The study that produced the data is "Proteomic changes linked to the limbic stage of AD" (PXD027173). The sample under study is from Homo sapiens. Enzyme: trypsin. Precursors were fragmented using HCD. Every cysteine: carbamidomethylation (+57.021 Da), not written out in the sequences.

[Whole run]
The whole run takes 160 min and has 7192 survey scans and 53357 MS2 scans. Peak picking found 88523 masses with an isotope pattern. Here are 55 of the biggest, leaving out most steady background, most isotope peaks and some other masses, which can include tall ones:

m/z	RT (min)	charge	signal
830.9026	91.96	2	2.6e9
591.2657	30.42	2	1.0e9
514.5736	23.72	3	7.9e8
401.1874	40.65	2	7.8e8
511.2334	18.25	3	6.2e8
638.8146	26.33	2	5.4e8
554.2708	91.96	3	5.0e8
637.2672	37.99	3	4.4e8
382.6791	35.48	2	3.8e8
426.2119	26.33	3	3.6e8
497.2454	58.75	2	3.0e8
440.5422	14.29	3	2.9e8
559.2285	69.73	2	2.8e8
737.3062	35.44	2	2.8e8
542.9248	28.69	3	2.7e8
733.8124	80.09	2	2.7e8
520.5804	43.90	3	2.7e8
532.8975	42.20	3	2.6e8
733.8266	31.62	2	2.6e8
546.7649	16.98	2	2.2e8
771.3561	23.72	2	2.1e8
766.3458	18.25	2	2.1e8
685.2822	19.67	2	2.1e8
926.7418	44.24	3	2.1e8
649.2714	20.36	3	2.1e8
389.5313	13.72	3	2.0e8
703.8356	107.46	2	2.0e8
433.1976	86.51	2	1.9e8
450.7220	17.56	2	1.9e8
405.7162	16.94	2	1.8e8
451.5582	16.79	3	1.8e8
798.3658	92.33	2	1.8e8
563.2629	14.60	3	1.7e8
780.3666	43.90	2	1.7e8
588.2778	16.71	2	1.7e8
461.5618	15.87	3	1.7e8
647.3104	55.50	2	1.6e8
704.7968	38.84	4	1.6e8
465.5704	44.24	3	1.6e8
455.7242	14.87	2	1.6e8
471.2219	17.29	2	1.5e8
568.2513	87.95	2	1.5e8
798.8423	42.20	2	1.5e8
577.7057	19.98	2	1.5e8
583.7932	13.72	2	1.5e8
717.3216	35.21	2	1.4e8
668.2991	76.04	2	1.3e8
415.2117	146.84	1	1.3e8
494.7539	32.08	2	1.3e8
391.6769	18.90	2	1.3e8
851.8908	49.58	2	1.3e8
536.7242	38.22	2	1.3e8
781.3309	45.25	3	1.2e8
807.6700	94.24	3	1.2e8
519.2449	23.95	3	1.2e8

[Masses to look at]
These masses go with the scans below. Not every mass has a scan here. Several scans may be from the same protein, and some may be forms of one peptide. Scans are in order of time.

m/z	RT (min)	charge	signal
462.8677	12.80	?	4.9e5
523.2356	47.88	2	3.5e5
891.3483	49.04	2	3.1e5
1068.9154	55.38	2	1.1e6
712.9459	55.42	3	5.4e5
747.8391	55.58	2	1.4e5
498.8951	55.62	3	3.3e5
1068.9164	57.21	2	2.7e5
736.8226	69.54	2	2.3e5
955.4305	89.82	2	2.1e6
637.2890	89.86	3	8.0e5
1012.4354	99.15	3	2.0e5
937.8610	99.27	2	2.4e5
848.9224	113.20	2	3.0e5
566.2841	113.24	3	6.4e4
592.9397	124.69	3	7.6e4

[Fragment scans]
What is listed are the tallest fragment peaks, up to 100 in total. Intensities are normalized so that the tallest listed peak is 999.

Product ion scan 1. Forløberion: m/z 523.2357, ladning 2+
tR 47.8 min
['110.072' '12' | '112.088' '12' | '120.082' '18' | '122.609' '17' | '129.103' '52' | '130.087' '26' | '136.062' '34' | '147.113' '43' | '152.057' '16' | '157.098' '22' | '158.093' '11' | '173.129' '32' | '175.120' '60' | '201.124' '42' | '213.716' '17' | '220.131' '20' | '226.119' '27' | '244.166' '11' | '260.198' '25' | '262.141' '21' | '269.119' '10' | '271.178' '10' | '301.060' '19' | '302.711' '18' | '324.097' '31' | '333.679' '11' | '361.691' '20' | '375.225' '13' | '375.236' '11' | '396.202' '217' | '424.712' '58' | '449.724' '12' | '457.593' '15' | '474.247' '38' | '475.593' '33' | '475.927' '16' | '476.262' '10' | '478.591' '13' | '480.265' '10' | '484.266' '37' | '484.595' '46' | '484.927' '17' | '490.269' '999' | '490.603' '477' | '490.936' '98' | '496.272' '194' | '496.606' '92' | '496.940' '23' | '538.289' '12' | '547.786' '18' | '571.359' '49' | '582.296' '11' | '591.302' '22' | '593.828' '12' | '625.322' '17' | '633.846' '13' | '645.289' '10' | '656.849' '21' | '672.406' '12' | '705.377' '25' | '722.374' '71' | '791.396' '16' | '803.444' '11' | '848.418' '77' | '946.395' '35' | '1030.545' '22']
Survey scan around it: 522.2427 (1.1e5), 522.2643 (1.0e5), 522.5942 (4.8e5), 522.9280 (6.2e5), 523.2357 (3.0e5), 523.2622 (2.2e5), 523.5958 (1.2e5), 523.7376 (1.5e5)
Identified fragments: {"396.202": "y7-H3PO4++", "848.418": "y8-H3PO4", "722.374": "y6", "424.712": "y8-H3PO4++", "129.103": "a2", "147.113": "y1", "474.247": "prec-H3PO4++", "946.395": "y8", "324.097": "b3", "226.119": "b3-H3PO4", "130.087": "y1-NH3", "157.098": "b2", "262.141": "y2", "361.691": "y6++", "625.322": "y5", "791.396": "y7-H3PO4", "375.225": "y3", "538.289": "y4"}
Ranking:
1. VGS[+79.9663]PSYLDK, probability 99%

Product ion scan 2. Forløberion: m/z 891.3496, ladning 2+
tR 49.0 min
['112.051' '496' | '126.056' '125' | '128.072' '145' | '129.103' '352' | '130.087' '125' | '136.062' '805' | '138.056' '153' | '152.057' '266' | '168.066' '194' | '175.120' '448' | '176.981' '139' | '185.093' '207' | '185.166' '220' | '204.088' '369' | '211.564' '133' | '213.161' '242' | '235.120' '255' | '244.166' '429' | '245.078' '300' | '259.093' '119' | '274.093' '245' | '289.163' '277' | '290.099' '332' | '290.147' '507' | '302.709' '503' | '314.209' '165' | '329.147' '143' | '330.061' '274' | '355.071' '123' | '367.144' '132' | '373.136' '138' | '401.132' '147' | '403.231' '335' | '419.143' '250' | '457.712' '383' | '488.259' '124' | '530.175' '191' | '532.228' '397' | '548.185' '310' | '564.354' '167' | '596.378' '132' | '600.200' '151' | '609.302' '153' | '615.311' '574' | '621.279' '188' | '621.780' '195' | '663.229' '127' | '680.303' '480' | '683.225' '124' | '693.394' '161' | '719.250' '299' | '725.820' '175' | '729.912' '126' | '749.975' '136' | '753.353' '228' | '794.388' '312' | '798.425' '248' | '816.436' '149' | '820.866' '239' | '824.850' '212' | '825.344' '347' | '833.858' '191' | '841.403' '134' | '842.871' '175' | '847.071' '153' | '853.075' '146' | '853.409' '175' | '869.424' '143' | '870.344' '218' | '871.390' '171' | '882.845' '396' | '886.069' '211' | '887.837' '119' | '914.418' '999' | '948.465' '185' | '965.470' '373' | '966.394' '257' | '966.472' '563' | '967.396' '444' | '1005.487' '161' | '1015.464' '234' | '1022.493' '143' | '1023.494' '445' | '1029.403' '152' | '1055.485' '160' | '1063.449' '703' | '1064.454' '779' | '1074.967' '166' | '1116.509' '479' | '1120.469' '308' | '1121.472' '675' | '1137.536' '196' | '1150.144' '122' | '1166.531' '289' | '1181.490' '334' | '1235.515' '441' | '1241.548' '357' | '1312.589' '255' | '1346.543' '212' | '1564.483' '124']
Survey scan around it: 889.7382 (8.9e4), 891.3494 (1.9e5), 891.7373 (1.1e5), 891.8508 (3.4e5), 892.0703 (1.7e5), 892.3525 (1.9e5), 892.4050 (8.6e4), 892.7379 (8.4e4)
Identified fragments: {"1064.454": "y9 isotope", "1063.449": "y9", "615.311": "y5", "290.147": "y2", "175.120": "y1", "532.228": "y9++", "965.470": "y9-H3PO4", "403.231": "y3", "290.099": "b3", "548.185": "b5", "1120.469": "y10", "719.250": "b7", "966.394": "y8", "419.143": "b4", "530.175": "b5-H2O", "401.132": "b4-H2O", "1022.493": "y10-H3PO4", "373.136": "int(EEN)"}
Ranking:
1. SSDEENGPPSS[+79.9663]PDLDR, probability 85%
2. SSDEENGPPS[+79.9663]SPDLDR, probability 10%
The peaks do not settle the modification site.

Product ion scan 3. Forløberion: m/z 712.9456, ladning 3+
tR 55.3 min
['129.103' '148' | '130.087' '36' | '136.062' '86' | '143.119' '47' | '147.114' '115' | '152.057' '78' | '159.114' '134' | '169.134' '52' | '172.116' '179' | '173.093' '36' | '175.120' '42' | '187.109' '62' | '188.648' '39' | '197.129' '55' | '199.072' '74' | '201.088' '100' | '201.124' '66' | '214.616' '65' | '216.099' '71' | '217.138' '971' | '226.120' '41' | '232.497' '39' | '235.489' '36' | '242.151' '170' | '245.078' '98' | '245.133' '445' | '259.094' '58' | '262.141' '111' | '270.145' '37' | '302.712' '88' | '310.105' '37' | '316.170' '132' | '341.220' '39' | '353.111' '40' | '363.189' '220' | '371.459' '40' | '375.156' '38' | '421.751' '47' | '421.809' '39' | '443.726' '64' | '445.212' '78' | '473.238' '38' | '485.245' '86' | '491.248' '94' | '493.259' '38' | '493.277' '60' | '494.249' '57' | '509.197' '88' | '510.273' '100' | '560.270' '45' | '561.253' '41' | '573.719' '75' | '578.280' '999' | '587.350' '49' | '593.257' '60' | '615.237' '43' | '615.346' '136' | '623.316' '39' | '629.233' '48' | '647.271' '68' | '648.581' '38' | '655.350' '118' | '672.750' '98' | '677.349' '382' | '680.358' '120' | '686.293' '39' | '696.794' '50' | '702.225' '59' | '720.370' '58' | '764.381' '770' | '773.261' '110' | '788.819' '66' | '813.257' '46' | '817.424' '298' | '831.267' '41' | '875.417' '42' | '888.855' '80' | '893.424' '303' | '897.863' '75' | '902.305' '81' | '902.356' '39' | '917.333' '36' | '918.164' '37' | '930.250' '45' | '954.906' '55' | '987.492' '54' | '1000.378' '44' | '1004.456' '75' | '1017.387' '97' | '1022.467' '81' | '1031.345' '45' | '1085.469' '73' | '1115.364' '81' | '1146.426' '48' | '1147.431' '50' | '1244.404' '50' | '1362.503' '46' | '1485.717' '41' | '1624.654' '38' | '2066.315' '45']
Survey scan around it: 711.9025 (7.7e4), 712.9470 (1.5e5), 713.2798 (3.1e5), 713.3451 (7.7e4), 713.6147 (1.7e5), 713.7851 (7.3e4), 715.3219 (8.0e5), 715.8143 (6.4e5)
Identified fragments: {"578.280": "y5", "217.138": "a2", "764.381": "y7", "245.133": "b2", "677.349": "y6", "893.424": "y8", "363.189": "y3", "129.103": "y1-H2O", "159.114": "int(SV-CO)", "316.170": "b3", "147.114": "y1", "262.141": "y2", "201.088": "int(AE)", "672.750": "y12-NH3++", "245.078": "int(DE)", "1017.387": "b10-H3PO4", "491.248": "y4", "1022.467": "y9", "1115.364": "b10", "445.212": "b4", "897.863": "y17-H3PO4++", "1004.456": "y9-H2O", "216.099": "int(SQ)", "647.271": "b6", "187.109": "int(SV)", "259.094": "int(EE)", "1244.404": "b11", "1147.431": "b11-H3PO4 isotope", "696.794": "y13-H3PO4++", "1146.426": "b11-H3PO4", "1362.503": "b13-H3PO4", "560.270": "y5-H2O", "875.417": "y8-H2O", "561.253": "y5-NH3", "902.356": "b9-H3PO4", "473.238": "y4-H2O", "130.087": "y1-NH3", "173.093": "y3-H2O++"}
Ranking:
1. MLAESDES[+79.9663]GDEESVSQTDK, probability 98%

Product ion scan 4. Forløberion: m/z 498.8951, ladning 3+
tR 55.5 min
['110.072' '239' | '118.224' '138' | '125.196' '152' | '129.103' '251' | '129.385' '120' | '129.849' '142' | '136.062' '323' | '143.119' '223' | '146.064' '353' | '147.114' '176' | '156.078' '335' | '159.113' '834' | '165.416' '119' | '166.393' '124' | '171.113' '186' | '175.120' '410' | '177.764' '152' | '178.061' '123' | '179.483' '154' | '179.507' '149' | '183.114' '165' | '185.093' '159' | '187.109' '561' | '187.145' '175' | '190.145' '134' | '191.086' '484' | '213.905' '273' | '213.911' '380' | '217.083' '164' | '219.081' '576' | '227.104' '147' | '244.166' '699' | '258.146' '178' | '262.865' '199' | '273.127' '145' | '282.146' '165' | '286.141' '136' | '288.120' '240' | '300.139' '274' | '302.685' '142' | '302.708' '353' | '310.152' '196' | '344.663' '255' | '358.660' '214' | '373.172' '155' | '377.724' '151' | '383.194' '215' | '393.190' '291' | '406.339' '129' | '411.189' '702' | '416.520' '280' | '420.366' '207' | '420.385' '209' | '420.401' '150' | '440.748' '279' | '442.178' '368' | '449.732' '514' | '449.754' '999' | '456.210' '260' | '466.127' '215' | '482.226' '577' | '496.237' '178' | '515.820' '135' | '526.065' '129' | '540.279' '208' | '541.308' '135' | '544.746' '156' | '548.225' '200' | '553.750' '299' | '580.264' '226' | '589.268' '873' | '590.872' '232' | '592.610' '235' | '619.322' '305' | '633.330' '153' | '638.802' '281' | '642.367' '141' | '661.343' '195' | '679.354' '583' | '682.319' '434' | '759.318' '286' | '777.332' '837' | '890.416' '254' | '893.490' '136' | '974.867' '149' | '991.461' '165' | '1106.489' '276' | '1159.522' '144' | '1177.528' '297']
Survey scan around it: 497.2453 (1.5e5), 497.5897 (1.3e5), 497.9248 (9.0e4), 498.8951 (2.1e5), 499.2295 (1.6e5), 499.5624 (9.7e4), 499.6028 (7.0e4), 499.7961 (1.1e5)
Identified fragments: {"589.268": "y11++", "777.332": "y7", "244.166": "y2", "679.354": "y7-H3PO4", "219.081": "b2", "191.086": "a2", "682.319": "y13++", "553.750": "y10++", "1177.528": "y11", "759.318": "y7-H2O", "638.802": "y12++", "1106.489": "y10", "300.139": "b3-H2O", "890.416": "y8", "129.103": "y1-H2O", "288.120": "int(ADT)", "110.072": "imm(H)", "580.264": "y11-H2O++", "540.279": "y11-H3PO4++", "548.225": "y4", "310.152": "int(TAH)", "496.237": "y9++", "258.146": "int(SVA)", "147.114": "y1", "991.461": "y9", "544.746": "y10-H2O++", "373.172": "int(SVAD)", "633.330": "y13-H3PO4++", "1159.522": "y11-H2O", "893.490": "y9-H3PO4", "286.141": "int(VAD)"}
Ranking:
1. MSVADTLGTAHS[+79.9663]PK, probability 99%

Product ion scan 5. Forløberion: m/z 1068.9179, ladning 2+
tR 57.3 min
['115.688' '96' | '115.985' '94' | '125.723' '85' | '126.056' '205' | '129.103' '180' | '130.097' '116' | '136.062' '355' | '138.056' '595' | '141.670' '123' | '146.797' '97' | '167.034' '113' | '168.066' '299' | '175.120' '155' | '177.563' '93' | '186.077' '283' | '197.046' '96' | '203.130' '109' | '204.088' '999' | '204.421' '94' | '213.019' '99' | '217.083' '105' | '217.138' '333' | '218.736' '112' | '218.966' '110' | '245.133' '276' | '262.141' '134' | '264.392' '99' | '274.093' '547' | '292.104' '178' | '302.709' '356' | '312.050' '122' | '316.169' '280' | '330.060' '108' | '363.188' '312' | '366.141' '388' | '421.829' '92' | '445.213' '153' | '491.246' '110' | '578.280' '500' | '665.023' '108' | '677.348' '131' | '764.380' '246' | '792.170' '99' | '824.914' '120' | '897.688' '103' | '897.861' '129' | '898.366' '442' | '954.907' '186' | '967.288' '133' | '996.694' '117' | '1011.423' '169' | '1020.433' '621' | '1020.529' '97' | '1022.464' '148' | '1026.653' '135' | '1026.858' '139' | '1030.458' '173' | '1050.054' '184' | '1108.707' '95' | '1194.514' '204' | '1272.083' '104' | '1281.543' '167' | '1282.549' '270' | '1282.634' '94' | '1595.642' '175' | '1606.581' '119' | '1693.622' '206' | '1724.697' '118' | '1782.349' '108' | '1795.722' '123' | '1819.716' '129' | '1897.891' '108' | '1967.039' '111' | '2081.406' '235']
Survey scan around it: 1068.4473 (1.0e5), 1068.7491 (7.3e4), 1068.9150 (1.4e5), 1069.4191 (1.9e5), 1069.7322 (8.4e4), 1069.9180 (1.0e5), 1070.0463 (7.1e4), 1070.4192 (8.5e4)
The same neutral mass as scan 3, at another charge, but 2 min later. A modification may sit on another residue here, which would move the fragments between the two sites. Recurring here: that scan's b4, y2, y3, y4, y5, y6, y7 and y9.
Identified fragments: {"578.280": "y5", "217.138": "a2", "363.188": "y3", "316.169": "b3", "245.133": "b2", "764.380": "y7", "1194.514": "y11", "129.103": "y1-H2O", "1281.543": "y12", "445.213": "b4", "1022.464": "y9", "262.141": "y2", "677.348": "y6", "897.861": "y17-H3PO4++", "491.246": "y4"}
Ranking:
1. MLAES[+79.9663]DESGDEESVSQTDK, probability 95%

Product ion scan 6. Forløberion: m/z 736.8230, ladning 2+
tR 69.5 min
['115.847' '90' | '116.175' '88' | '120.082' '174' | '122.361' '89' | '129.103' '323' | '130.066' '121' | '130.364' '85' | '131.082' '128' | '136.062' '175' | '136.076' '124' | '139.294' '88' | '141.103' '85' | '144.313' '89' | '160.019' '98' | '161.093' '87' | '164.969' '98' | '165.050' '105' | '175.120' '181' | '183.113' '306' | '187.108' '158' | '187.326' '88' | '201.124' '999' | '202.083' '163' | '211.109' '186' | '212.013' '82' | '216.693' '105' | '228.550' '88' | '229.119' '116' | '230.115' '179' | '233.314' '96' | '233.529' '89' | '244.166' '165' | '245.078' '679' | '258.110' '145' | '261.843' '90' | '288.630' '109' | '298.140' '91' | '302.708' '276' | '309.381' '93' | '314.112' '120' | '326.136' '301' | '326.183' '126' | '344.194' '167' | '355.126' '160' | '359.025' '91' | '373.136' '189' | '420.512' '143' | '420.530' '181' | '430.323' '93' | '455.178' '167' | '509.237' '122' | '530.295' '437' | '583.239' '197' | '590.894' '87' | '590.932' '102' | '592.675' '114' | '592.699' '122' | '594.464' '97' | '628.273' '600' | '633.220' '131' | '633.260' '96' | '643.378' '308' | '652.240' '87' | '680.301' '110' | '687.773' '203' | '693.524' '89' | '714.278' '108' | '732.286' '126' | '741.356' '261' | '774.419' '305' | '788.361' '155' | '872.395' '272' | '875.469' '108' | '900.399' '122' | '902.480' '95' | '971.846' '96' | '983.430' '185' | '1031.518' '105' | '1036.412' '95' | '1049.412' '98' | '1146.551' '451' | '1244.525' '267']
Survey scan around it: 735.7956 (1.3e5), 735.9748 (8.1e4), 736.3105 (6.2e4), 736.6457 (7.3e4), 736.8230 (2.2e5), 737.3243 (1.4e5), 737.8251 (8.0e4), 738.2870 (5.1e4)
Identified fragments: {"201.124": "a2", "245.078": "int(DE)", "628.273": "y5", "1146.551": "y10-H3PO4", "530.295": "y5-H3PO4", "129.103": "y1-H2O", "643.378": "y6-H3PO4", "774.419": "y7-H3PO4", "326.136": "b3-H2O", "872.395": "y7", "1244.525": "y10", "741.356": "y6", "583.239": "b5-H2O", "373.136": "int(DEQ)", "211.109": "b2-H2O", "983.430": "y8-NH3", "230.115": "int(EQ-CO)", "455.178": "b4-H2O", "344.194": "y3-H3PO4", "355.126": "int(DEQ-H2O)", "187.108": "int(SV)", "258.110": "int(EQ)", "732.286": "b6", "314.112": "y2", "229.119": "b2", "714.278": "b6-H2O", "1031.518": "y9-H3PO4", "902.480": "y8-H3PO4"}
Ranking:
1. EVDEQMLSVQS[+79.9663]K, probability 99%

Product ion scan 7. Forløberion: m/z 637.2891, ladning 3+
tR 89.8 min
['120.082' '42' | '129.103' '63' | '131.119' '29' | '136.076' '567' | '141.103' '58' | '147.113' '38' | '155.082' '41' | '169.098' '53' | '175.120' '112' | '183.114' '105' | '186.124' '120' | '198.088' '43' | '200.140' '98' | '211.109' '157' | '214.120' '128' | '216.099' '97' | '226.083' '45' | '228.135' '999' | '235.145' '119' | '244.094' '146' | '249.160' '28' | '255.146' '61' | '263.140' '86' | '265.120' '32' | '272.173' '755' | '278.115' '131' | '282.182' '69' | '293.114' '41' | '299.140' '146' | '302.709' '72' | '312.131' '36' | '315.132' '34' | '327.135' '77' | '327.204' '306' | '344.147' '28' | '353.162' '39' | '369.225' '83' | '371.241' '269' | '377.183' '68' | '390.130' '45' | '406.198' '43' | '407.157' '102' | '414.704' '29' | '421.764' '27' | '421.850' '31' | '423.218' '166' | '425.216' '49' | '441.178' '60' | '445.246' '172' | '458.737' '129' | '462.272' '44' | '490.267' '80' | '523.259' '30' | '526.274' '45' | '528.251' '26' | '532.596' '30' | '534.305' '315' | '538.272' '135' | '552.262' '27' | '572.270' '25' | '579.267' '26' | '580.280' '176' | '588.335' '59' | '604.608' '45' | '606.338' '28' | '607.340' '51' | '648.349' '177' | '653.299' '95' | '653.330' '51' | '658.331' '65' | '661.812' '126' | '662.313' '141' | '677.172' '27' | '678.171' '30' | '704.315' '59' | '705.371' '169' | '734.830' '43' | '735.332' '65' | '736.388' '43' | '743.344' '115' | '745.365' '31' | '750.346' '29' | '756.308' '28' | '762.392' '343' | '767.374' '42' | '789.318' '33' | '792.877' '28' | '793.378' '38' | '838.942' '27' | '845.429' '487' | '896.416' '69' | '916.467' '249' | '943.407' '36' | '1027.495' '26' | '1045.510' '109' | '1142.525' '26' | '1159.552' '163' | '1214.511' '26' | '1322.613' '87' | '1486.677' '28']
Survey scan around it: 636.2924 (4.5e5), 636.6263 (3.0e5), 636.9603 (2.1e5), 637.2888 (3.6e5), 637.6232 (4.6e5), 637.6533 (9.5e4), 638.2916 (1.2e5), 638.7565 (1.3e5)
Identified fragments: {"228.135": "b2", "272.173": "y2", "136.076": "imm(Y)", "845.429": "y8-H3PO4", "762.392": "y7", "534.305": "y4", "327.204": "b3", "371.241": "y3", "916.467": "y9-H3PO4", "648.349": "y5", "580.280": "y11-H3PO4++", "705.371": "y6", "423.218": "y8-H3PO4++", "1159.552": "y11-H3PO4", "211.109": "b2-NH3", "299.140": "int(YY-CO)", "244.094": "int(NE)", "662.313": "y12-H3PO4++ isotope", "278.115": "int(YN)", "458.737": "y9-H3PO4++", "214.120": "int(NV)", "661.812": "y12-H3PO4++", "186.124": "y3++", "235.145": "int(VY-CO)", "743.344": "y13-H3PO4++", "175.120": "y1", "1045.510": "y10-H3PO4", "407.157": "int(YNE)", "200.140": "a2", "216.099": "int(NE-CO)", "1322.613": "y12-H3PO4", "263.140": "int(VY)", "490.267": "b4", "327.135": "int(YY)", "896.416": "b7", "377.183": "int(NVY)", "255.146": "y2-NH3", "441.178": "int(YYN)", "653.330": "b5", "226.083": "int(NE-H2O)", "462.272": "a4", "767.374": "b6", "793.378": "y14-H3PO4++ isotope", "943.407": "y8", "315.132": "int(NEA)", "745.365": "y7-NH3", "523.259": "y10-H3PO4++", "750.346": "b6-NH3", "792.877": "y14-H3PO4++"}
Ranking:
1. INVYYNEAT[+79.9663]GGNYVPR, probability 99%

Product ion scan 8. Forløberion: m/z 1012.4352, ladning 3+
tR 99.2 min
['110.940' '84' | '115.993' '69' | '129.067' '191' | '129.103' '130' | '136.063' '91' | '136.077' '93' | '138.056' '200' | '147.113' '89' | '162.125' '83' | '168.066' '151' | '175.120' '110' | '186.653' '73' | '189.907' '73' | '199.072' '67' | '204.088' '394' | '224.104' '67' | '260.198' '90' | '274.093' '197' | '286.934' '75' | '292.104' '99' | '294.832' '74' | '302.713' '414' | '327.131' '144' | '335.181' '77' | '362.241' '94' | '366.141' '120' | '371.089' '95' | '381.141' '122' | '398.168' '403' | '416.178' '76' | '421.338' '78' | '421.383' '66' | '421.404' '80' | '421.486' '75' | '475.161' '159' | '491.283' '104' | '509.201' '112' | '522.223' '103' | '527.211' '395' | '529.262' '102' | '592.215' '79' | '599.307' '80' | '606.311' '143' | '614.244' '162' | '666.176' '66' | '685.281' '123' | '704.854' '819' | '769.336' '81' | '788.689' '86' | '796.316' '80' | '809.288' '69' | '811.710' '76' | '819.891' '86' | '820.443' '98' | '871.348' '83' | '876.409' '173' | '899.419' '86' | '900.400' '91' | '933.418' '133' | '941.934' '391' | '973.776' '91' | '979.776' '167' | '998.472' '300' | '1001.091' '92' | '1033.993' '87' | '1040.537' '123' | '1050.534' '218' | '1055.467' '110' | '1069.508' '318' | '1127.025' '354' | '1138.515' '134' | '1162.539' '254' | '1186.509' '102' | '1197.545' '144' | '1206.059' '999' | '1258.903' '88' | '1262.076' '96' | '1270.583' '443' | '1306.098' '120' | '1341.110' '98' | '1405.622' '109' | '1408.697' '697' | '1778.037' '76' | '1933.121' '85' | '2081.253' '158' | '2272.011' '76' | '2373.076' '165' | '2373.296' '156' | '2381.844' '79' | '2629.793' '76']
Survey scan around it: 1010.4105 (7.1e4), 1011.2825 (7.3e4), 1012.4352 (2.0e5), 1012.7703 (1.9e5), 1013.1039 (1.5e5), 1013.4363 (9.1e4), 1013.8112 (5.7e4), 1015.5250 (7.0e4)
Identified fragments: {"1206.059": "y22++", "704.854": "y12++", "1408.697": "y12", "1270.583": "y23++", "398.168": "b5-H3PO4", "527.211": "b6-H3PO4", "941.934": "y16++", "1127.025": "y20++", "1069.508": "y19++", "998.472": "y17++", "1162.539": "y21++", "1050.534": "y9", "129.067": "b2", "876.409": "y15++", "979.776": "prec-H3PO4+++", "614.244": "b7-H3PO4", "475.161": "int(MNND)", "327.131": "b4-H3PO4", "1197.545": "y22-NH3++", "606.311": "y5", "933.418": "y16-NH3++", "129.103": "y1-H2O", "685.281": "b8-H3PO4", "1306.098": "y24++", "1055.467": "b12-H3PO4", "491.283": "y4", "1186.509": "b13-H3PO4", "820.443": "y7", "1262.076": "y23-NH3++", "362.241": "y3", "147.113": "y1", "1033.993": "y18++", "871.348": "b10-H3PO4", "599.307": "y10++"}
Ranking:
1. GAES[+79.9663]AESADAAIMNNDPNFTETIDESKK, probability 99%

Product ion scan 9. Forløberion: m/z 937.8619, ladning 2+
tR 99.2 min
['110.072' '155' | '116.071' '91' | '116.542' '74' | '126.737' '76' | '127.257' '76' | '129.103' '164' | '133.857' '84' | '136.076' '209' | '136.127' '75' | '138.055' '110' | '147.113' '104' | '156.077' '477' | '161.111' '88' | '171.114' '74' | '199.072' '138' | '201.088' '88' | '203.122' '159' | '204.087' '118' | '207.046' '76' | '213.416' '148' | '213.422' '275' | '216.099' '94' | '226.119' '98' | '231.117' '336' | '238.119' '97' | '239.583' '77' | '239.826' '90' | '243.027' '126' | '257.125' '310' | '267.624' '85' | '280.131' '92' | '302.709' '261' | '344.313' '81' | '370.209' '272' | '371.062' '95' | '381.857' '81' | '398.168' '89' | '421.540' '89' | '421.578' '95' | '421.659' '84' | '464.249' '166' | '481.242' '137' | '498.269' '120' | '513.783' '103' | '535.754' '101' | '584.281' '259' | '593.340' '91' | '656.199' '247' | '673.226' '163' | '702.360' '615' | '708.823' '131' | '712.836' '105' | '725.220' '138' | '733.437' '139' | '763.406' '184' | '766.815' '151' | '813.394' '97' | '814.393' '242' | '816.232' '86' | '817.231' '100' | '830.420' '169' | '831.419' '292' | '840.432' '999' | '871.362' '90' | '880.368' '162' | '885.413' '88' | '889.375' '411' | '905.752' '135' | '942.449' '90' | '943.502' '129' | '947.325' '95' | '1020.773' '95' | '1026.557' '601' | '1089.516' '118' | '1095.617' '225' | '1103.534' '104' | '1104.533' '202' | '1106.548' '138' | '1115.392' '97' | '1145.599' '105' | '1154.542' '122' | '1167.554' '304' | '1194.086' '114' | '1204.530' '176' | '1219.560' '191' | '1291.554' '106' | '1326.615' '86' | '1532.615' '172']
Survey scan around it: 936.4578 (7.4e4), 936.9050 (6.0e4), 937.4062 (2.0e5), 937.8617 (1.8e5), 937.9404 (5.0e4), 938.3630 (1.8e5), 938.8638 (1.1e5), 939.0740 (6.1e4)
Identified fragments: {"702.360": "y6", "156.077": "y1", "257.125": "y2", "370.209": "y3", "830.420": "y7", "110.072": "imm(H)", "481.242": "y4-NH3", "943.502": "y8", "498.269": "y4", "1103.534": "y9", "813.394": "y7-NH3", "947.325": "b8-H3PO4", "201.088": "b2"}
Ranking:
1. EAES[+79.9663]CDCLQGFQLTH, probability 99%

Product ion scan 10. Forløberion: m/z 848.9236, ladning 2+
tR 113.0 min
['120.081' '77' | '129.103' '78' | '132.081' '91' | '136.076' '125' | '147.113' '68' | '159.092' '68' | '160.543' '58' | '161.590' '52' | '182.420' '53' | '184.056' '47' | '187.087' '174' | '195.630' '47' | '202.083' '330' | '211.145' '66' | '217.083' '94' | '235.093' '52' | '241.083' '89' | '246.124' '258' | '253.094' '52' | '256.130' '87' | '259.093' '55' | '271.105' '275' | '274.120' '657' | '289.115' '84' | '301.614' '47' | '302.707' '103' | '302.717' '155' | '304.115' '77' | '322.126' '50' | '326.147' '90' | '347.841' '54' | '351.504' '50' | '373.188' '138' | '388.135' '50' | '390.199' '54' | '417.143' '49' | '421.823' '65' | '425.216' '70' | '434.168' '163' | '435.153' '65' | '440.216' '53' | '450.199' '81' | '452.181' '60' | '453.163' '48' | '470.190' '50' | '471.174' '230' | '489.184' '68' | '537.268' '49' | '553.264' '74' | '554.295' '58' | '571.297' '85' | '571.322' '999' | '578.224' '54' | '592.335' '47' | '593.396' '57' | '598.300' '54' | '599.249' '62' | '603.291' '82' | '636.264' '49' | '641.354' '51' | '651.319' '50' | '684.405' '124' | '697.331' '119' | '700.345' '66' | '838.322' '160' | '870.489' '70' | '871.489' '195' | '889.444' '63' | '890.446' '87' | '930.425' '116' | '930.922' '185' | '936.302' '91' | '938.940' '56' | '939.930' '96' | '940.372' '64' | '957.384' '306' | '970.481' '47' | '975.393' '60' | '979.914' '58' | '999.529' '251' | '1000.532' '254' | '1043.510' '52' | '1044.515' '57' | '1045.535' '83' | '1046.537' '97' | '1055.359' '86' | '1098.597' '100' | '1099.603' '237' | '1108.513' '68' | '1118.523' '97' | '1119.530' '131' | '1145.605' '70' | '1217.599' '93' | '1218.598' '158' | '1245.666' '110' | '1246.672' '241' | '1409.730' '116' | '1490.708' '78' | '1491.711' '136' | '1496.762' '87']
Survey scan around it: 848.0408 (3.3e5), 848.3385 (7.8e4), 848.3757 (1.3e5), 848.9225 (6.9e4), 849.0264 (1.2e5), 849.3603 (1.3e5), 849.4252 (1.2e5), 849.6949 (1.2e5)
Identified fragments: {"571.322": "y5", "202.083": "b2", "271.105": "b3-H2O", "1000.532": "y8 isotope", "999.529": "y8", "434.168": "b4-H2O", "136.076": "imm(Y)", "684.405": "y6", "1245.666": "y10", "1098.597": "y9", "326.147": "int(PNN)", "289.115": "b3", "129.103": "y1-H2O", "120.081": "imm(F)", "425.216": "int(PNNV)", "870.489": "y7", "159.092": "imm(W)", "1108.513": "b9-H2O", "147.113": "y1", "435.153": "b4-NH3", "599.249": "b5", "452.181": "b4", "554.295": "y5-NH3"}
Ranking:
1. NSSYFVEWIPNNVK, probability 99%

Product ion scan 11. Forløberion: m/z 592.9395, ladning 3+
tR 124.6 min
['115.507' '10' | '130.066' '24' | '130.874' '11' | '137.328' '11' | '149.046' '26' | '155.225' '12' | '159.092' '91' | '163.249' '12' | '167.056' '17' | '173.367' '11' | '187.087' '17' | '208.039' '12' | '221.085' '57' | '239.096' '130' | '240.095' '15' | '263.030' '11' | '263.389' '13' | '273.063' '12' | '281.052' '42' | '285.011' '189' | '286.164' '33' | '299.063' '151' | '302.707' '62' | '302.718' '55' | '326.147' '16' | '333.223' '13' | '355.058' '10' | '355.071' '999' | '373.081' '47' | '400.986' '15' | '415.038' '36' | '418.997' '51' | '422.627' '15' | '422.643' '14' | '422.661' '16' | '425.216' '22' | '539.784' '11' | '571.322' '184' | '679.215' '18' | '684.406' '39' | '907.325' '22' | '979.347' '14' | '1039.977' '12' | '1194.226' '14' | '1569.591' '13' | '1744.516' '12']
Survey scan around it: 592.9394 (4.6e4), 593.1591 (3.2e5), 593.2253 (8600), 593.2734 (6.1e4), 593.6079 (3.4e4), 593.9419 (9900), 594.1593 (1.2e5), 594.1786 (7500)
Identified fragments: {"571.322": "y5", "159.092": "imm(W)", "684.406": "y6", "286.164": "y5++", "907.325": "b7", "679.215": "b5"}
Ranking:
1. NSSY[+79.9663]FVEWIPNNVK, probability 40%
2. NS[+79.9663]SYFVEWIPNNVK, probability 25%
3. NSS[+79.9663]YFVEWIPNNVK, probability 25%
The peaks do not settle the modification site.

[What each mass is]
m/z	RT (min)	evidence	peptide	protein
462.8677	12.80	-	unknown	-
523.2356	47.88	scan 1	VGS[+79.9663]PSYLDK	MAPK4
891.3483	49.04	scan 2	SSDEENGPPSS[+79.9663]PDLDR (site uncertain)	AKT1S1
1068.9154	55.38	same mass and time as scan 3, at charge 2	MLAESDES[+79.9663]GDEESVSQTDK	OSBP
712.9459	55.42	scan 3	MLAESDES[+79.9663]GDEESVSQTDK	OSBP
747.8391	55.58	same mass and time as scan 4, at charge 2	MSVADTLGTAHS[+79.9663]PK	IRF2BPL
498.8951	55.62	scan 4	MSVADTLGTAHS[+79.9663]PK	IRF2BPL
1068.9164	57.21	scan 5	MLAES[+79.9663]DESGDEESVSQTDK	OSBP
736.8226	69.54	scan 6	EVDEQMLSVQS[+79.9663]K	TUBB4A
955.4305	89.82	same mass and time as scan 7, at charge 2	INVYYNEAT[+79.9663]GGNYVPR	TUBB4A
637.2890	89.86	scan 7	INVYYNEAT[+79.9663]GGNYVPR	TUBB4A
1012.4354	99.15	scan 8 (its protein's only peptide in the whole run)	GAES[+79.9663]AESADAAIMNNDPNFTETIDESKK	CNTNAP2 (rests on one peptide)
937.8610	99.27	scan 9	EAES[+79.9663]CDCLQGFQLTH	TUBB4A (or a close relative)
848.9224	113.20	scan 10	NSSYFVEWIPNNVK	TUBB4A (or a close relative)
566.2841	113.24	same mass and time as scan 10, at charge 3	NSSYFVEWIPNNVK	TUBB4A (or a close relative)
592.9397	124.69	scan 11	NSSY[+79.9663]FVEWIPNNVK (site uncertain)	TUBB4A (or a close relative)

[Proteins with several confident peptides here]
- Scans 6, 7, 9, 10 and 11: 4 peptides of Tubulin beta-4A chain (TUBB4A, P04350). These scans cover residues 47-62, 123-137 and 325-350 of its 444 residues. 2 of the peptides could also come from a close relative.